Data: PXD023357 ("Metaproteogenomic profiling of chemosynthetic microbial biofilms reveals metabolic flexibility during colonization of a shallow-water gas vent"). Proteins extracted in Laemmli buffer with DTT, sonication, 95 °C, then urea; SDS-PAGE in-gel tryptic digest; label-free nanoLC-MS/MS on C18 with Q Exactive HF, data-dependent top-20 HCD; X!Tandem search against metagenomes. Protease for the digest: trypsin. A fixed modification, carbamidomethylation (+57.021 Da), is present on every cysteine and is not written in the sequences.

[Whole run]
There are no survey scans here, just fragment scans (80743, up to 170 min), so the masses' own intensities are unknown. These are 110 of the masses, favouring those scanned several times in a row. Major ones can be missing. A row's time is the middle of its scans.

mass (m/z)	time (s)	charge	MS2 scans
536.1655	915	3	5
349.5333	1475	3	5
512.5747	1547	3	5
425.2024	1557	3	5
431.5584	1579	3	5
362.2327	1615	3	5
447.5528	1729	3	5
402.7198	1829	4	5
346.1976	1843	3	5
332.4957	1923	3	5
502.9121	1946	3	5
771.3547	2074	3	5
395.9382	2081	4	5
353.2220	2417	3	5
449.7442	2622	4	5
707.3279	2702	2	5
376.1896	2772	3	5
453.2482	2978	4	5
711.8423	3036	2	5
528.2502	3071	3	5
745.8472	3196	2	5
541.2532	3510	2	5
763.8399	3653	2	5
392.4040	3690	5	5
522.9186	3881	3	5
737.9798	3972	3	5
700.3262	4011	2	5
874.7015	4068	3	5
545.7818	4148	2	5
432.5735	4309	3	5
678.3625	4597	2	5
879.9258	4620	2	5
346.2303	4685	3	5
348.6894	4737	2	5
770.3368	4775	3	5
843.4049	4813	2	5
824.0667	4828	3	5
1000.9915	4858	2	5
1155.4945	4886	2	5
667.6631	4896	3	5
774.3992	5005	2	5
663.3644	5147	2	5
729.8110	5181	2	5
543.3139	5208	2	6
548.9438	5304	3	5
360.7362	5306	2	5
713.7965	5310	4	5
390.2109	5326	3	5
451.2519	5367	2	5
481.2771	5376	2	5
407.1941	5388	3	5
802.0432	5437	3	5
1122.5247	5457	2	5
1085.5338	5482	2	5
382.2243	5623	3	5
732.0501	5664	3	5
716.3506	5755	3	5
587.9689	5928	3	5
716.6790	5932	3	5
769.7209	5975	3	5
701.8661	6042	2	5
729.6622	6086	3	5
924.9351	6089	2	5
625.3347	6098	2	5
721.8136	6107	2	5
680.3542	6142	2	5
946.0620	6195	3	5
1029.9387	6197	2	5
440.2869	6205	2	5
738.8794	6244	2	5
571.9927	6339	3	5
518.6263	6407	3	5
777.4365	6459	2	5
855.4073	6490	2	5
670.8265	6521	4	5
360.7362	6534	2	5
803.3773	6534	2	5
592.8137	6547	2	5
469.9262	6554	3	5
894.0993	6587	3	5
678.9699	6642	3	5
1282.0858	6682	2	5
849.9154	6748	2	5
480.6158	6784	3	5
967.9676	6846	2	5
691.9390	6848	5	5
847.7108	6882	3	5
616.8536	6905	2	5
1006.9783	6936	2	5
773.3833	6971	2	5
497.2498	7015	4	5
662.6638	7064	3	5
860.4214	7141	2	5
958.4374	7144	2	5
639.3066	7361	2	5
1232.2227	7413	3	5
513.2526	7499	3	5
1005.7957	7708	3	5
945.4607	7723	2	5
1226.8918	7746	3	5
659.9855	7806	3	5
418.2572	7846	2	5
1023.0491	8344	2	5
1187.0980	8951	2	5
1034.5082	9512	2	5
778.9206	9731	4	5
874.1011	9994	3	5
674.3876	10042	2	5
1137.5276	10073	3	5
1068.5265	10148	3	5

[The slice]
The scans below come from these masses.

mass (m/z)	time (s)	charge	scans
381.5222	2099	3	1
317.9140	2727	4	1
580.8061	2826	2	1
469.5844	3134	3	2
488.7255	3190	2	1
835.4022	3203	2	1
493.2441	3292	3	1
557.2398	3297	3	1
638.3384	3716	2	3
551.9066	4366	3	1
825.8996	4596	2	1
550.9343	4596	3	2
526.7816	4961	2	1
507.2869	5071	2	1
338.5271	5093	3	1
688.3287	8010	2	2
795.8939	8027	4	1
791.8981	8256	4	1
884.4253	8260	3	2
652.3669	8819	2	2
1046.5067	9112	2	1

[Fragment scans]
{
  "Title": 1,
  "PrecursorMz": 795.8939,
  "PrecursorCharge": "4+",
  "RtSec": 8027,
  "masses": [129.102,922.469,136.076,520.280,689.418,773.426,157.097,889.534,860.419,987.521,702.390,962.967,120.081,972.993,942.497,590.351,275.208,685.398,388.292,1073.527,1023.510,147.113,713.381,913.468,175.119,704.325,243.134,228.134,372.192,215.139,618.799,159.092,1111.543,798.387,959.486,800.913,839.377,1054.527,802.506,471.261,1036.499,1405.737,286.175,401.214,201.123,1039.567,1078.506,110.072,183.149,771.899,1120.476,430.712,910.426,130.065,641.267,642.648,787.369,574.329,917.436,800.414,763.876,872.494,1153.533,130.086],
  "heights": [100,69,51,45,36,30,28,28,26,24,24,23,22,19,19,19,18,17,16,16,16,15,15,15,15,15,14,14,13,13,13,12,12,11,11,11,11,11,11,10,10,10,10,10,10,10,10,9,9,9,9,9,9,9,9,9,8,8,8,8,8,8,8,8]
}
Marked peaks:
imm H	110.072
imm F	120.081
a2+	129.102
y1-NH3+	130.086
imm Y	136.076
y1+	147.113
b2+	157.097
imm W	159.092
internal SI	201.123
b3+	228.134
y2+	275.208
y3+	388.292
y5+	590.351
y6+	689.418
y13++	771.899
y14++	800.414
y14++ 13C	800.913
y7+	802.506
y8+	889.534
y16-H2O++	913.468
y16++	922.469
y17++	972.993
y18++	1054.527
y19++	1111.543
y12+	1405.737
Best hit: GVAEEDIMINYTPFGHADW[Oxidation]QSIVSDIKK picked at isotope +1 (prob. 95%); alternatively GVAEEDIMINYTPFGH[Oxidation]ADWQSIVSDIKK picked at isotope +1 (prob. 5%)

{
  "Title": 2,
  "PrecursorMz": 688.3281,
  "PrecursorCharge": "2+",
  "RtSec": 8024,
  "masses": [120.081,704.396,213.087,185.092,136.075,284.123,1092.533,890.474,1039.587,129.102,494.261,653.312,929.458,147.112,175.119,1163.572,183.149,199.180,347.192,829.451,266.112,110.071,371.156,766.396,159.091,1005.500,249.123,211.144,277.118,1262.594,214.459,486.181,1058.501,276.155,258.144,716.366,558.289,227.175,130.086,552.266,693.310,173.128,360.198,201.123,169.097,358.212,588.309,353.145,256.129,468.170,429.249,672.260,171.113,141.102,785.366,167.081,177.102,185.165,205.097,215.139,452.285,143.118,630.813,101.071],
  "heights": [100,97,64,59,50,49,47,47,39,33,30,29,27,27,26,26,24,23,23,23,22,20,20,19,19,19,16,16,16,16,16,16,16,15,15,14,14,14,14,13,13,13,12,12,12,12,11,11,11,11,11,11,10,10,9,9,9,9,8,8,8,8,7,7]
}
Marked peaks:
imm F	120.081
y1-H2O+	129.102
y1-NH3+	130.086
internal PA-CO	141.102
y1+	147.112
imm W	159.091
internal PA	169.097
internal PL-CO	183.149
a2+	185.092
internal PL	211.144
b2+	213.087
a3+	256.129
y2-H2O+	258.144
b3-H2O+	266.112
y2+	276.155
b3+	284.123
y3+	347.192
b4-H2O+	353.145
internal PLF	358.212
b4+	371.156
internal PLFA	429.249
b5-H2O+	468.170
b5+	486.181
y4+	494.261
internal PLFAE	558.289
y11++	630.813
b6+	672.260
y6+	704.396
y7+	890.474
y8+	1005.500
y9+	1092.533
y10+	1163.572
Best hit: DPASDWPLFAEK (prob. 99%)

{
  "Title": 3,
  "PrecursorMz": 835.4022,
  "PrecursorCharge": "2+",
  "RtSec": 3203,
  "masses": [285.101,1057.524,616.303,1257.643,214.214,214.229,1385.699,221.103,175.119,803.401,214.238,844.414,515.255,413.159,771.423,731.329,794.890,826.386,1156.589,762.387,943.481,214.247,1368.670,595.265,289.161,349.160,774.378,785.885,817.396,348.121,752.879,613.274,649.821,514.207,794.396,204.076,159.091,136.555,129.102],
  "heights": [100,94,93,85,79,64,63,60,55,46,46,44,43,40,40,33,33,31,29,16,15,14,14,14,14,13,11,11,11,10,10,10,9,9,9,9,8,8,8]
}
Marked peaks:
y1+	175.119
b2-CH4SO+	221.103
b2+	285.101
y2+	289.161
internal HNP	349.160
y4+	515.255
b5+	595.265
y5+	616.303
y6+	731.329
y7+	844.414
y8+	943.481
Best hit: M[Oxidation]HNPVEVIDTPENR picked at isotope +3 (prob. 95%)

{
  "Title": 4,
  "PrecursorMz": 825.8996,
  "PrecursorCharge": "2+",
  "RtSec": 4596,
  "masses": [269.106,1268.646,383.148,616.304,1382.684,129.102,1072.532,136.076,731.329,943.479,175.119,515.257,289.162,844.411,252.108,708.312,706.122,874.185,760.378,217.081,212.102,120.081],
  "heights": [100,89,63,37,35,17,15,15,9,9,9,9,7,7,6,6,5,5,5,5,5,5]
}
Marked peaks:
y1+	175.119
internal NP	212.102
internal DT	217.081
internal HN	252.108
b2+	269.106
y2+	289.162
b3+	383.148
y4+	515.257
y5+	616.304
b6+	708.312
y6+	731.329
y13++	760.378
y7+	844.411
y8+	943.479
y9+	1072.532
y11+	1268.646
y12+	1382.684
Best hit: MHNPVEVIDTPENR (prob. 99%)

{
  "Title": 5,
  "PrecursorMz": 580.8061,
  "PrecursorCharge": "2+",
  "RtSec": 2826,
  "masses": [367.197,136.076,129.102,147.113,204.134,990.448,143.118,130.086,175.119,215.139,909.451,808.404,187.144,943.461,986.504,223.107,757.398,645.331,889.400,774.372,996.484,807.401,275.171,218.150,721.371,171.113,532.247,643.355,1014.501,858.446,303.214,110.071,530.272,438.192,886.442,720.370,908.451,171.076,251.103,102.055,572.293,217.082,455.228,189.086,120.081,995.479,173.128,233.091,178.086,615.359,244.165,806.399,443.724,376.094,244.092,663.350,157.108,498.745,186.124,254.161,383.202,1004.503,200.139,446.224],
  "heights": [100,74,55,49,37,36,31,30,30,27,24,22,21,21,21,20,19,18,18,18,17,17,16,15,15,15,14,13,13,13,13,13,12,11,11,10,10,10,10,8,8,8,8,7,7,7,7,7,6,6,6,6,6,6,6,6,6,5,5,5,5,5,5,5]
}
Marked peaks:
imm E	102.055
imm F	120.081
y1-H2O+	129.102
y1-NH3+	130.086
y1+	147.113
y2-H2O+	200.139
y2+	218.150
b2+	254.161
y3+	275.171
b3+	383.202
b7++	443.724
b9-H2O++	498.745
b4+	530.272
p-NH3++	572.293
a5+	615.359
b5+	643.355
b6+	757.398
a7+	858.446
b7+	886.442
b8+	943.461
a9+	986.504
b9-H2O+	996.484
y9+	1004.503
b9+	1014.501
Best hit: RPEFINEGAK (prob. 99%)

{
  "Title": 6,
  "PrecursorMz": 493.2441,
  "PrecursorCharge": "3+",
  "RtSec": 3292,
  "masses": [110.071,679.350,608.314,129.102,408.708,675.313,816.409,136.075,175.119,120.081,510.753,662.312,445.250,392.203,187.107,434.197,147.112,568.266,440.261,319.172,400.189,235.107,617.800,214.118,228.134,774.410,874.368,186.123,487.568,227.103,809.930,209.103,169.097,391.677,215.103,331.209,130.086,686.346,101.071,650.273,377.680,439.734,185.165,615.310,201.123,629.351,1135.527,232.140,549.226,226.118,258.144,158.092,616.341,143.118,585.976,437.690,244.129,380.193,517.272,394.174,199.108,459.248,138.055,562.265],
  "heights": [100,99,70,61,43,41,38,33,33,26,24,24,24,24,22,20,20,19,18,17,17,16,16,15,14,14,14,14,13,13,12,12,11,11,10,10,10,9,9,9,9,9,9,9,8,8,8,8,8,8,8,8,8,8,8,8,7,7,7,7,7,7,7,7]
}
Marked peaks:
imm H	110.071
imm F	120.081
imm Y	136.075
y1-NH3+	158.092
y1+	175.119
internal NV-CO	186.123
internal DV-CO	187.107
internal HA	209.103
internal NV	214.118
internal DV	215.103
b2-H2O+	226.118
b2-NH3+	227.103
y2+	232.140
internal AY	235.107
b2+	244.129
y3+	331.209
b7-NH3++	391.677
b7++	400.189
y7++	408.708
y4+	445.250
p-NH3+++	487.568
y9++	510.753
y10++	568.266
y5+	608.314
y11++	617.800
b6+	662.312
y12++	675.313
y6+	679.350
y7+	816.409
y10+	1135.527
Best hit: KDVDGFHAYNVGR (prob. 99%)

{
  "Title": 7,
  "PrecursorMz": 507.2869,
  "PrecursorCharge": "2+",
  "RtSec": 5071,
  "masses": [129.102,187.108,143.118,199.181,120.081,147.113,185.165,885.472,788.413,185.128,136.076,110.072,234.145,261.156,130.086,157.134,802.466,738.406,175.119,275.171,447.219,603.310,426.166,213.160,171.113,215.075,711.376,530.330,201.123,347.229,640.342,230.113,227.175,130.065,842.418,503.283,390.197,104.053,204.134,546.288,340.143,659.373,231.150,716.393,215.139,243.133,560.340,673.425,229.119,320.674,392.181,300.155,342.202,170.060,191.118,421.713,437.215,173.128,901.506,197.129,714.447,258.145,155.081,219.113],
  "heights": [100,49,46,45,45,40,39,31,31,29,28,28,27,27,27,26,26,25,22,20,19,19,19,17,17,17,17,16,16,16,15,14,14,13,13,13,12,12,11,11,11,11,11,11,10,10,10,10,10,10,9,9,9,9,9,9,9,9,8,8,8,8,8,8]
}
Marked peaks:
imm F	120.081
y1-H2O+	129.102
y1-NH3+	130.086
imm Y	136.076
y1+	147.113
y2+	234.145
y3+	347.229
y6+	738.406
y7+	885.472
Best hit: KFYDILSK (prob. 98%)

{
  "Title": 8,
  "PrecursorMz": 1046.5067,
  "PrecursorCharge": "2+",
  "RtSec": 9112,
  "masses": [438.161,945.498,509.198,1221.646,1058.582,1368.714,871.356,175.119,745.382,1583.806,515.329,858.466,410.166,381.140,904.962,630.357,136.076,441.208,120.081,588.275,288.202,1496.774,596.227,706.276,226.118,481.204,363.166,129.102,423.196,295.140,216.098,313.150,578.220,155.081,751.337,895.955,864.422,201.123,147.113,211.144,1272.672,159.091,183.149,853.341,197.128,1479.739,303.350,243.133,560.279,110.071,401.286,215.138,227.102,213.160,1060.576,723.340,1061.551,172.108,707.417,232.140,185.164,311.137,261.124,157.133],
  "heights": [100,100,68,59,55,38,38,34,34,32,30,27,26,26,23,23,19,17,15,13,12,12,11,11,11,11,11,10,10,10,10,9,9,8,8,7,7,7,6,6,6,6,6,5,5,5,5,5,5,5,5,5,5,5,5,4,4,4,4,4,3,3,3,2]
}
Marked peaks:
imm F	120.081
imm Y	136.076
internal PG	155.081
y1+	175.119
internal LS	201.123
internal SQ	216.098
internal PGA	226.118
y2+	288.202
internal FY	311.137
internal PGAS	313.150
internal SQF	363.166
b4+	381.140
y3+	401.286
a5+	410.166
b5+	438.161
internal PGASQ	441.208
a6+	481.204
b6+	509.198
y4+	515.329
b7-H2O+	578.220
internal PGASQF	588.275
b7+	596.227
y5+	630.357
b8-H2O+	706.276
y6+	745.382
b9-H2O+	853.341
y7+	858.466
b9+	871.356
y16-H2O++	895.955
y16++	904.962
y8+	945.498
y9+	1058.582
y10+	1221.646
y11+	1368.714
y12-NH3+	1479.739
y12+	1496.774
y13+	1583.806
Best hit: [Gln->pyro-Glu]-QGDPGASQFYLSLDDNLLR (prob. 99%)

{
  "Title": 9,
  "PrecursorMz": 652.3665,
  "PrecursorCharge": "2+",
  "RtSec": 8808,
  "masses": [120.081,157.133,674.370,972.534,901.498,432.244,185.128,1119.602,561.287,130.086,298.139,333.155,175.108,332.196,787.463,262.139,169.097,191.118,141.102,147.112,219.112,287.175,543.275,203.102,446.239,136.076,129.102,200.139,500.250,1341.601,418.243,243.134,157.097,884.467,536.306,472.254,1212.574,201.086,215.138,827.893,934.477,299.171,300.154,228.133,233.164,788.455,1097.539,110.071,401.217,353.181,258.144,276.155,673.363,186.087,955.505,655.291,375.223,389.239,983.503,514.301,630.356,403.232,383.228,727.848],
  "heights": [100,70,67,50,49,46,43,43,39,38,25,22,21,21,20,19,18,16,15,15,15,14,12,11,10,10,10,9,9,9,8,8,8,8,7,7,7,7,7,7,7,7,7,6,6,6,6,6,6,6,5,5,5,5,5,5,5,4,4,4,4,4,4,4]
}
Marked peaks:
imm F	120.081
y1-H2O+	129.102
y1-NH3+	130.086
y1+	147.112
a2+	157.133
b2+	185.128
internal AN	186.087
internal FA-CO	191.118
internal NI-CO	200.139
internal IE-CO	215.138
internal FA	219.112
internal NI	228.133
internal IE	243.134
y2+	262.139
internal ANI	299.171
internal IEG	300.154
b3+	332.196
internal FAN	333.155
y3+	375.223
b4+	403.232
y4+	432.244
internal LFAN	446.239
b5-NH3+	500.250
y5-H2O+	543.275
y5+	561.287
b6+	630.356
y6+	674.370
y8-NH3+	884.467
y8+	901.498
y9-NH3+	955.505
y9+	972.534
y10+	1119.602
Best hit: ALFANIIEGLDK (prob. 99%)

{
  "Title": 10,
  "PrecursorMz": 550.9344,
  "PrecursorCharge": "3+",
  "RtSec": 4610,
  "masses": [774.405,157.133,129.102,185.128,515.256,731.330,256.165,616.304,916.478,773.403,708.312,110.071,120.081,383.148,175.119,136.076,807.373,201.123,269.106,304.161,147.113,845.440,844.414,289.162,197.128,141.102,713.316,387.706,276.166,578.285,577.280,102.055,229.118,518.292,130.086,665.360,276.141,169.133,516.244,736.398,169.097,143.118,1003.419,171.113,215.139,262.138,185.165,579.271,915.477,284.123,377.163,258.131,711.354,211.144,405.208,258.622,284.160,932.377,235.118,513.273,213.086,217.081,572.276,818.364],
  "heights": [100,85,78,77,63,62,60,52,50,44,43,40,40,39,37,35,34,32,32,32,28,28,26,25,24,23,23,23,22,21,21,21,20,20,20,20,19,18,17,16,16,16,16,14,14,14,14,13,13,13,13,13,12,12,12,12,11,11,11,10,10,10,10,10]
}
The same neutral mass as scan 4, at another charge and at about the same time. Recurring here: that scan's b3+, b6+, y1+, y2+, y4+, y5+, y6+ and y7+.
Marked peaks:
imm E	102.055
imm H	110.071
y1+	175.119
y4++	258.131
b2+	269.106
y2+	289.162
b3+	383.148
y4+	515.256
b5+	579.271
y5+	616.304
b6+	708.312
y6-H2O+	713.316
y6+	731.330
b7+	807.373
y7+	844.414
Best hit: MHNPVEVIDTPENR (prob. 99%)

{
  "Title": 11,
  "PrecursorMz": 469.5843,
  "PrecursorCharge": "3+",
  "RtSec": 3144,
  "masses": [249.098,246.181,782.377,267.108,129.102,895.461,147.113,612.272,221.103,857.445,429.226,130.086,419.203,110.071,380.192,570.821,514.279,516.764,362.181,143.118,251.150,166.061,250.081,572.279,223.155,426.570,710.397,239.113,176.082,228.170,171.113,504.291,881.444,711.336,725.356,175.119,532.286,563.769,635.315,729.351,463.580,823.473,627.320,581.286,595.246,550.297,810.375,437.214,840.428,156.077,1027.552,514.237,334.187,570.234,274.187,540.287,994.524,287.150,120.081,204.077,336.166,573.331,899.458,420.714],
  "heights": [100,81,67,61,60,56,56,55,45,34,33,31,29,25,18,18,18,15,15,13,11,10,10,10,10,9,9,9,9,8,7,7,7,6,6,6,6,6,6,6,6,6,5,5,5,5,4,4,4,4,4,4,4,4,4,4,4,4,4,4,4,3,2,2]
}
Marked peaks: no ion series assigned
Best hit: no reliable match

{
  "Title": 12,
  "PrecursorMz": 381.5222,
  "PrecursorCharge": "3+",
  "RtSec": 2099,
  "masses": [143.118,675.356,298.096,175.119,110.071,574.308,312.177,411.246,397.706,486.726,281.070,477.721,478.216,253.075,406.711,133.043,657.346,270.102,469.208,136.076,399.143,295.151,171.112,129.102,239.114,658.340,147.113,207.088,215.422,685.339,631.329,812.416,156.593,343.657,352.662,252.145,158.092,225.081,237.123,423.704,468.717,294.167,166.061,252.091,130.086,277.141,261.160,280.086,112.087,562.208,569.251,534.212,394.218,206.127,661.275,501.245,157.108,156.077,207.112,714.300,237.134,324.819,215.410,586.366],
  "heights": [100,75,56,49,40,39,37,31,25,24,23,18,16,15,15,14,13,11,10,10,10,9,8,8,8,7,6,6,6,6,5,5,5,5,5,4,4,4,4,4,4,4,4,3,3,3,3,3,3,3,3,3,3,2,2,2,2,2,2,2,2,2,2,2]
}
Marked peaks:
imm H	110.071
imm R-NH3	112.087
imm C(cam)	133.043
imm Y	136.076
a2+	143.118
y2++	156.593
y1-H2O+	157.108
y1-NH3+	158.092
b2+	171.112
y1+	175.119
y3++	206.127
internal VH	237.134
internal HT	239.114
internal CH-CO	270.102
y2-H2O+	294.167
y2-NH3+	295.151
internal CH	298.096
y2+	312.177
y7+++	324.819
y3-NH3+	394.218
y6-H2O++	397.706
internal CHT	399.143
y6++	406.711
y3+	411.246
y7-H2O++	477.721
y7-NH3++	478.216
y7++	486.726
internal HTYV	501.245
internal CHTY	562.208
b5+	569.251
y4+	574.308
y5-H2O+	657.346
y5+	675.356
b6-H2O+	714.300
y6+	812.416
Best hit: GLCHTYVHR (prob. 99%)

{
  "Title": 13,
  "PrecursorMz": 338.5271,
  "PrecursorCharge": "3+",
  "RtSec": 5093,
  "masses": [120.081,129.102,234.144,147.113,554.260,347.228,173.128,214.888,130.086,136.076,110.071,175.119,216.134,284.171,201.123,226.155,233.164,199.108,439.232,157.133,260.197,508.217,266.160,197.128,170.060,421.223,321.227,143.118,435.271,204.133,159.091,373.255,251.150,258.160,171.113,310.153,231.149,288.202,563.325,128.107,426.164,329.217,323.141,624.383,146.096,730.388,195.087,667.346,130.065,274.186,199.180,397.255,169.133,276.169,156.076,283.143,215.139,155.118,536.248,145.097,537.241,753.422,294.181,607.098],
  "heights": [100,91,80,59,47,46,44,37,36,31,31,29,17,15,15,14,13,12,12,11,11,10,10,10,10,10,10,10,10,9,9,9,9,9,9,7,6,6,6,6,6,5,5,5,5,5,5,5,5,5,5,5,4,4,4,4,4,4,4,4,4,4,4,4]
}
The same neutral mass as scan 7, in a different charge state and at about the same time. The peaks in common include scan 7's y1+, y2+ and y3+.
Marked peaks:
imm F	120.081
y1-H2O+	129.102
y1-NH3+	130.086
imm Y	136.076
y1+	147.113
internal LS-CO	173.128
internal LS	201.123
y2-H2O+	216.134
y2+	234.144
b2-H2O+	258.160
b2+	276.169
y3-H2O+	329.217
y3+	347.228
b3-H2O+	421.223
internal FYD	426.164
b3+	439.232
b4-H2O+	536.248
b4+	554.260
b5+	667.346
Best hit: KFYDILSK (prob. 99%)

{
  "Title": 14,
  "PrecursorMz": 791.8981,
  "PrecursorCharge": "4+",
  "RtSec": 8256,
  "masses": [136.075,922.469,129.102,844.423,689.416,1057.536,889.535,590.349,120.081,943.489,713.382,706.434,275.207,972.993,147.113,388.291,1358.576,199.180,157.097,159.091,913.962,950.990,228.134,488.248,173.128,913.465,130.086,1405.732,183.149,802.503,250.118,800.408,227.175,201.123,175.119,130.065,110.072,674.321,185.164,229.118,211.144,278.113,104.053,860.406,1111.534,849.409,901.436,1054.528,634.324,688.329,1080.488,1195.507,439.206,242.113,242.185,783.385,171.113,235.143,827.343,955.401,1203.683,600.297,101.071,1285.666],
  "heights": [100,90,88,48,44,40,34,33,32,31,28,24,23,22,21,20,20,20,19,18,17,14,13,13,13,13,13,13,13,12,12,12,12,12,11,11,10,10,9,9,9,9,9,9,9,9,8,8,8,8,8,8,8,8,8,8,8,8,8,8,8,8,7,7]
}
Marked peaks:
imm Q	101.071
imm M	104.053
imm H	110.072
imm F	120.081
a2+	129.102
y1-NH3+	130.086
imm Y	136.075
y1+	147.113
b2+	157.097
imm W	159.091
internal VA	171.113
internal SI-CO	173.128
internal SI	201.123
b3+	228.134
internal DI	229.118
internal IK	242.185
internal NY-CO	250.118
y2+	275.207
internal NY	278.113
y3+	388.291
internal PFGH	439.206
y5+	590.349
y6+	689.416
y7+	802.503
y8+	889.535
Best hit: GVAEEDIMINYTPFGHADWQSIVSDIKK picked at isotope +1 (prob. 85%); alternatively something else (prob. 15%)

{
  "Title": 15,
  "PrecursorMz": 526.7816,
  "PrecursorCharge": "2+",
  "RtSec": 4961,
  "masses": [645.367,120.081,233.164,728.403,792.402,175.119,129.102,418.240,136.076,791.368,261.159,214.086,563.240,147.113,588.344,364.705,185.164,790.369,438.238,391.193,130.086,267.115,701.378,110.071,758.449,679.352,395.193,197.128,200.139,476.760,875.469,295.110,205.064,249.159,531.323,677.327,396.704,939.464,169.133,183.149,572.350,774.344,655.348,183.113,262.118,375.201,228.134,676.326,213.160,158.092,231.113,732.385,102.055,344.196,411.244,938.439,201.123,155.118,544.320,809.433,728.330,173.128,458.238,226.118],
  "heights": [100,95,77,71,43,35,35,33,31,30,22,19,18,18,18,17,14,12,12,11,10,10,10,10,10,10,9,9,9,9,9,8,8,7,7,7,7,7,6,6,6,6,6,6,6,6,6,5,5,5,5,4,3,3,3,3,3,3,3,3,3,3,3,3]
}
Marked peaks:
imm F	120.081
y1-NH3+	158.092
y1+	175.119
internal M[Oxidation]G	205.064
internal GGI	228.134
a2+	233.164
b2+	261.159
internal FM[Oxidation]-CO	267.115
internal FM[Oxidation]	295.110
y3-NH3+	344.196
y8-CH4SO++	364.705
y8++	396.704
y4+	418.240
b5-CH4SO+	458.238
y5+	531.323
y6+	588.344
y7+	645.367
y8-CH4SO+	728.403
y8+	792.402
y9-CH4SO+	875.469
y9+	939.464
Best hit: LFM[Oxidation]GGIGSVR (prob. 99%)

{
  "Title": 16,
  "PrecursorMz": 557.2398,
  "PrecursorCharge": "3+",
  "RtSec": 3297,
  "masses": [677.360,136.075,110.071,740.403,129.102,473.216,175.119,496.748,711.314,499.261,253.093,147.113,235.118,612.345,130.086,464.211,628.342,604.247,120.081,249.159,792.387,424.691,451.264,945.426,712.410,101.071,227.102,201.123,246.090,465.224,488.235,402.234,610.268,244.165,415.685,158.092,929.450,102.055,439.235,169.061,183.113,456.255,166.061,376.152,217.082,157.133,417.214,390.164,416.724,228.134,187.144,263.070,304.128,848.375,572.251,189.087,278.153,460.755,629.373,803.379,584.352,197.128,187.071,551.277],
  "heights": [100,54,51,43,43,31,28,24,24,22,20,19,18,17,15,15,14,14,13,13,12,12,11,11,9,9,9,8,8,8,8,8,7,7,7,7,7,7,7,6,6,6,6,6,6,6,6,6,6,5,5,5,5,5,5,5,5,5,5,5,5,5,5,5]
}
Marked peaks:
a1+	102.055
imm H	110.071
y1-H2O+	129.102
y1-NH3+	130.086
imm Y	136.075
y1+	147.113
b2-H2O+	169.061
b2+	187.071
y2+	278.153
internal IM[Oxidation]D	376.152
y7-H2O++	415.685
y7++	424.691
y8-H2O++	464.211
y8++	473.216
y10-CH4SO++	572.251
y10++	604.247
y5+	610.268
y6+	711.314
y7+	848.375
y8+	945.426
Best hit: EGYIM[Oxidation]DPHTATCMK (prob. 99%)

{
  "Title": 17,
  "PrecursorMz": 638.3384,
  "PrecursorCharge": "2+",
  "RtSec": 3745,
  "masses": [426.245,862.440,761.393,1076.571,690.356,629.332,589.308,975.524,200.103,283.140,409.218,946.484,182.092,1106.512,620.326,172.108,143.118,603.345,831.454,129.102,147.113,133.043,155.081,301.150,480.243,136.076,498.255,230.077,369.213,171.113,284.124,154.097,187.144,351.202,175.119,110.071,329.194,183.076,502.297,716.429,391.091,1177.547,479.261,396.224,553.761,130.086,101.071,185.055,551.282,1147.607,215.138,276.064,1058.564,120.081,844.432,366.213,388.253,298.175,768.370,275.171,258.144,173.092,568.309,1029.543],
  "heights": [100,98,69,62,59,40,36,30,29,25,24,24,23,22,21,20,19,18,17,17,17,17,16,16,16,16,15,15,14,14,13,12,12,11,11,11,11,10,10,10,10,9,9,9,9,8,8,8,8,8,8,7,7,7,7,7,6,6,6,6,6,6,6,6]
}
Marked peaks:
a1+	101.071
imm Y	136.076
internal PG	155.081
a2+	172.108
internal AT	173.092
y1+	175.119
b2-H2O+	182.092
b2-NH3+	183.076
internal TL-CO	187.144
b2+	200.103
internal TL	215.138
b3-H2O+	283.140
b3-NH3+	284.124
b3+	301.150
y3+	329.194
b4-H2O+	396.224
y4-NH3+	409.218
y4+	426.245
y9-H2O++	479.261
b5-NH3+	498.255
b6-H2O+	568.309
y5+	589.308
p-H2O++	629.332
y6+	690.356
y7+	761.393
y8-H2O+	844.432
y8+	862.440
y9+	975.524
y10-H2O+	1058.564
y10+	1076.571
y11+	1147.607
Best hit: QATLTATYPPGR (prob. 99%)

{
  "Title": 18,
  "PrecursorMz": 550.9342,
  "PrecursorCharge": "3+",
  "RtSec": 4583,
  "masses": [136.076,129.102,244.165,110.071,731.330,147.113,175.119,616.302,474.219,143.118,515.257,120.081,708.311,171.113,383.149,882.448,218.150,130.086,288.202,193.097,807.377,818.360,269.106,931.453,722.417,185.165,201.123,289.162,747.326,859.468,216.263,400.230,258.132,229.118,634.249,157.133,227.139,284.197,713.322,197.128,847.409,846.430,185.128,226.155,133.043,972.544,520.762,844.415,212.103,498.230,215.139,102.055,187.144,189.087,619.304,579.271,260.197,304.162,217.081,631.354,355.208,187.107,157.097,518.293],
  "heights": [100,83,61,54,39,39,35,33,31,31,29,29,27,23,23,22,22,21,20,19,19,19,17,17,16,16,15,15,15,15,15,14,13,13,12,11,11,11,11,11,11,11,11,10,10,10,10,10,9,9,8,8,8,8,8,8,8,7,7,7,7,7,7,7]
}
Same precursor as scan 10 and at about the same time. Shared peaks include that scan's b7+, y1+, y2+, y4+, y4++, y5+, y6+ and y7+.
Marked peaks:
imm E	102.055
imm H	110.071
y1+	175.119
y4++	258.132
b2+	269.106
y2+	289.162
b3+	383.149
y4-NH3+	498.230
y4+	515.257
b5+	579.271
y5+	616.302
b6+	708.311
y6-H2O+	713.322
y6+	731.330
b7+	807.377
y7+	844.415
Best hit: MHNPVEVIDTPENR (prob. 99%)

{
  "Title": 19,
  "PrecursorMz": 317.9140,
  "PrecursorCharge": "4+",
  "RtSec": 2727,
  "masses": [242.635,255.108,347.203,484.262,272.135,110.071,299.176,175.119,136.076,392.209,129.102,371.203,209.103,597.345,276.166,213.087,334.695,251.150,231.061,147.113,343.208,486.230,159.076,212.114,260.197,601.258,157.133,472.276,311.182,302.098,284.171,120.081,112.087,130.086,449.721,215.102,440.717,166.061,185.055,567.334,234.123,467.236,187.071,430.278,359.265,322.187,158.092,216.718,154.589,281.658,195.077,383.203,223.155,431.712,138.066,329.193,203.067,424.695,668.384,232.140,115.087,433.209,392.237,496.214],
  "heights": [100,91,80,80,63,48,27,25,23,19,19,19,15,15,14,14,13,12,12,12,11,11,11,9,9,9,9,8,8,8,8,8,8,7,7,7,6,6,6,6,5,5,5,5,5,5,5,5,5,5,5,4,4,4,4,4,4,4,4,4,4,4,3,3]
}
Marked peaks:
imm H	110.071
imm R-NH3	112.087
y1-NH3+	158.092
internal DA-CO	159.076
y1+	175.119
internal DA	187.071
internal DD-CO	203.067
internal HA	209.103
internal VD	215.102
internal LH-CO	223.155
internal DD	231.061
y4-NH3++	234.123
y4++	242.635
internal LH	251.150
b2-NH3+	255.108
b2+	272.135
y2+	276.166
y5++	299.176
internal DDA	302.098
internal ALH	322.187
y3-H2O+	329.193
y6++	334.695
a3+	343.208
y3+	347.203
b3+	371.203
y7-H2O++	383.203
y7++	392.209
y8-H2O++	440.717
y8++	449.721
y4-NH3+	467.236
y4+	484.262
b4+	486.230
y5+	597.345
b5+	601.258
y6+	668.384
Best hit: DRVDDALHATR (prob. 99%)

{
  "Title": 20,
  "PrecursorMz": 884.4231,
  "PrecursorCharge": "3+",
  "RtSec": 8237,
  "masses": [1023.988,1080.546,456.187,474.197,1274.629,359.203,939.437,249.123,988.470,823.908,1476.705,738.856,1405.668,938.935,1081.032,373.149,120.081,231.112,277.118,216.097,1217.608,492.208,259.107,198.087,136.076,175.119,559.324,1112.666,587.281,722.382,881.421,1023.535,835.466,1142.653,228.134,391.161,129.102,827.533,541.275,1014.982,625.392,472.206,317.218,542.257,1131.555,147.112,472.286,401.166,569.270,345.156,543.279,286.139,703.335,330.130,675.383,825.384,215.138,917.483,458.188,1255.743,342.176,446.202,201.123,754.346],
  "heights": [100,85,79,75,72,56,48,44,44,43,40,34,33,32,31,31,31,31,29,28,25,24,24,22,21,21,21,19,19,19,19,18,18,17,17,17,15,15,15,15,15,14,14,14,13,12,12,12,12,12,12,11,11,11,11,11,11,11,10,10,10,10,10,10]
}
Marked peaks:
y1+	147.112
b2+	215.138
y10++	569.270
b6-H2O+	587.281
y12++	703.335
y13++	738.856
y18-NH3++	1014.982
y11+	1274.629
y12+	1405.668
y13+	1476.705
Best hit: TLTDSSDILN[Deamidated]IAMHVSETTMNLDK picked at isotope +1 (prob. 65%); alternatively something else (prob. 35%)

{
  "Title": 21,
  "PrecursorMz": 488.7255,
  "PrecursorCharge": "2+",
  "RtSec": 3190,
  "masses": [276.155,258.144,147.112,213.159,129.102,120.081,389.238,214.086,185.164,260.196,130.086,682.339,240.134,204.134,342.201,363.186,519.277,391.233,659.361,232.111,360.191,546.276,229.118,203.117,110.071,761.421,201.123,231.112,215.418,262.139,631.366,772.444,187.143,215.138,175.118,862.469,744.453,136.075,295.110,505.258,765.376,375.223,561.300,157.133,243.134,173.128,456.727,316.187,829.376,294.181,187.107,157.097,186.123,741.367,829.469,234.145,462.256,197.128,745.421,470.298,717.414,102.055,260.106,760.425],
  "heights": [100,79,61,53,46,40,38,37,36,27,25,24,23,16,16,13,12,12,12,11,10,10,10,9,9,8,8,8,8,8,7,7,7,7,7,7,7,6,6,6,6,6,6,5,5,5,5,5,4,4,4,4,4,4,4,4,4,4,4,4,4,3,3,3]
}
Marked peaks:
imm E	102.055
imm F	120.081
y1-H2O+	129.102
y1-NH3+	130.086
imm Y	136.075
y1+	147.112
b2-CH4SO+	231.112
y2-H2O+	258.144
y2+	276.155
b2+	295.110
y3+	363.186
p-CH4SO++	456.727
y4+	462.256
y5+	519.277
y6+	682.339
y7-CH4SO+	765.376
y7+	829.376
Best hit: FM[Oxidation]YGVSEK (prob. 99%)

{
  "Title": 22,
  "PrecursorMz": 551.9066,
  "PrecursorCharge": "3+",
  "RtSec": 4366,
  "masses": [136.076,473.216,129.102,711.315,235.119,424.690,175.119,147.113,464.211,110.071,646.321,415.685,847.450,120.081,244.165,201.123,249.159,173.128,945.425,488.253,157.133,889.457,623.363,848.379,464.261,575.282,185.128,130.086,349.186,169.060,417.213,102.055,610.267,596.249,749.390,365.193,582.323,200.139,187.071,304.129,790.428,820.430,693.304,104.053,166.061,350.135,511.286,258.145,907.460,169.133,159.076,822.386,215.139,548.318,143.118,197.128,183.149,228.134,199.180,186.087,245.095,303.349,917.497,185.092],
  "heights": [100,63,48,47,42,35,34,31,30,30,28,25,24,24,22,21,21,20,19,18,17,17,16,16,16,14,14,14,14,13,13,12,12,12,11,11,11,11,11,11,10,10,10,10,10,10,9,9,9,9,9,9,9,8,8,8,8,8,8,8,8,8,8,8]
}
Relative to scan 16, this peptide measures about 16.00 Da lighter. Shared peaks include that scan's b2+, y1+, y5+, y6+, y7+, y7++, y8+ and y8++. Moved by the same mass, divided by the ion's charge: scan 16's y10++ to 596.249.
Marked peaks:
a1+	102.055
imm M	104.053
imm H	110.071
y1-H2O+	129.102
y1-NH3+	130.086
imm Y	136.076
y1+	147.113
a2+	159.076
b2-H2O+	169.060
b2+	187.071
internal PH	235.119
b3+	350.135
y7-H2O++	415.685
y7++	424.690
y8-H2O++	464.211
y8++	473.216
y10++	596.249
y5+	610.267
y6-H2O+	693.304
y6+	711.315
y7+	848.379
y8+	945.425
Best hit: EGYIMDPHTATCMK (prob. 99%)

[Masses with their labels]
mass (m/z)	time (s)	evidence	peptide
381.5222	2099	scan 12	GLCHTYVHR
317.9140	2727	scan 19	DRVDDALHATR
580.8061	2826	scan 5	RPEFINEGAK
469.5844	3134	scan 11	unknown
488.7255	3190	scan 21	FM[Oxidation]YGVSEK
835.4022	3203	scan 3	M[Oxidation]HNPVEVIDTPENR picked at isotope +3
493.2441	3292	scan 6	KDVDGFHAYNVGR
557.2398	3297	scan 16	EGYIM[Oxidation]DPHTATCMK
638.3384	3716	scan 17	QATLTATYPPGR
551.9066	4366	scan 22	EGYIMDPHTATCMK
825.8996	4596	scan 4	MHNPVEVIDTPENR
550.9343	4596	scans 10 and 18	MHNPVEVIDTPENR
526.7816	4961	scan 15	LFM[Oxidation]GGIGSVR
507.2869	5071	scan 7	KFYDILSK
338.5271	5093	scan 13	KFYDILSK
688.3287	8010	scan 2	DPASDWPLFAEK
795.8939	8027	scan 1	GVAEEDIMINYTPFGHADW[Oxidation]QSIVSDIKK picked at isotope +1 (site uncertain)
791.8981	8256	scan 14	GVAEEDIMINYTPFGHADWQSIVSDIKK picked at isotope +1
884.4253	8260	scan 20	TLTDSSDILN[Deamidated]IAMHVSETTMNLDK picked at isotope +1 (uncertain)
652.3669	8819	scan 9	ALFANIIEGLDK
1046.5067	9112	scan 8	[Gln->pyro-Glu]-QGDPGASQFYLSLDDNLLR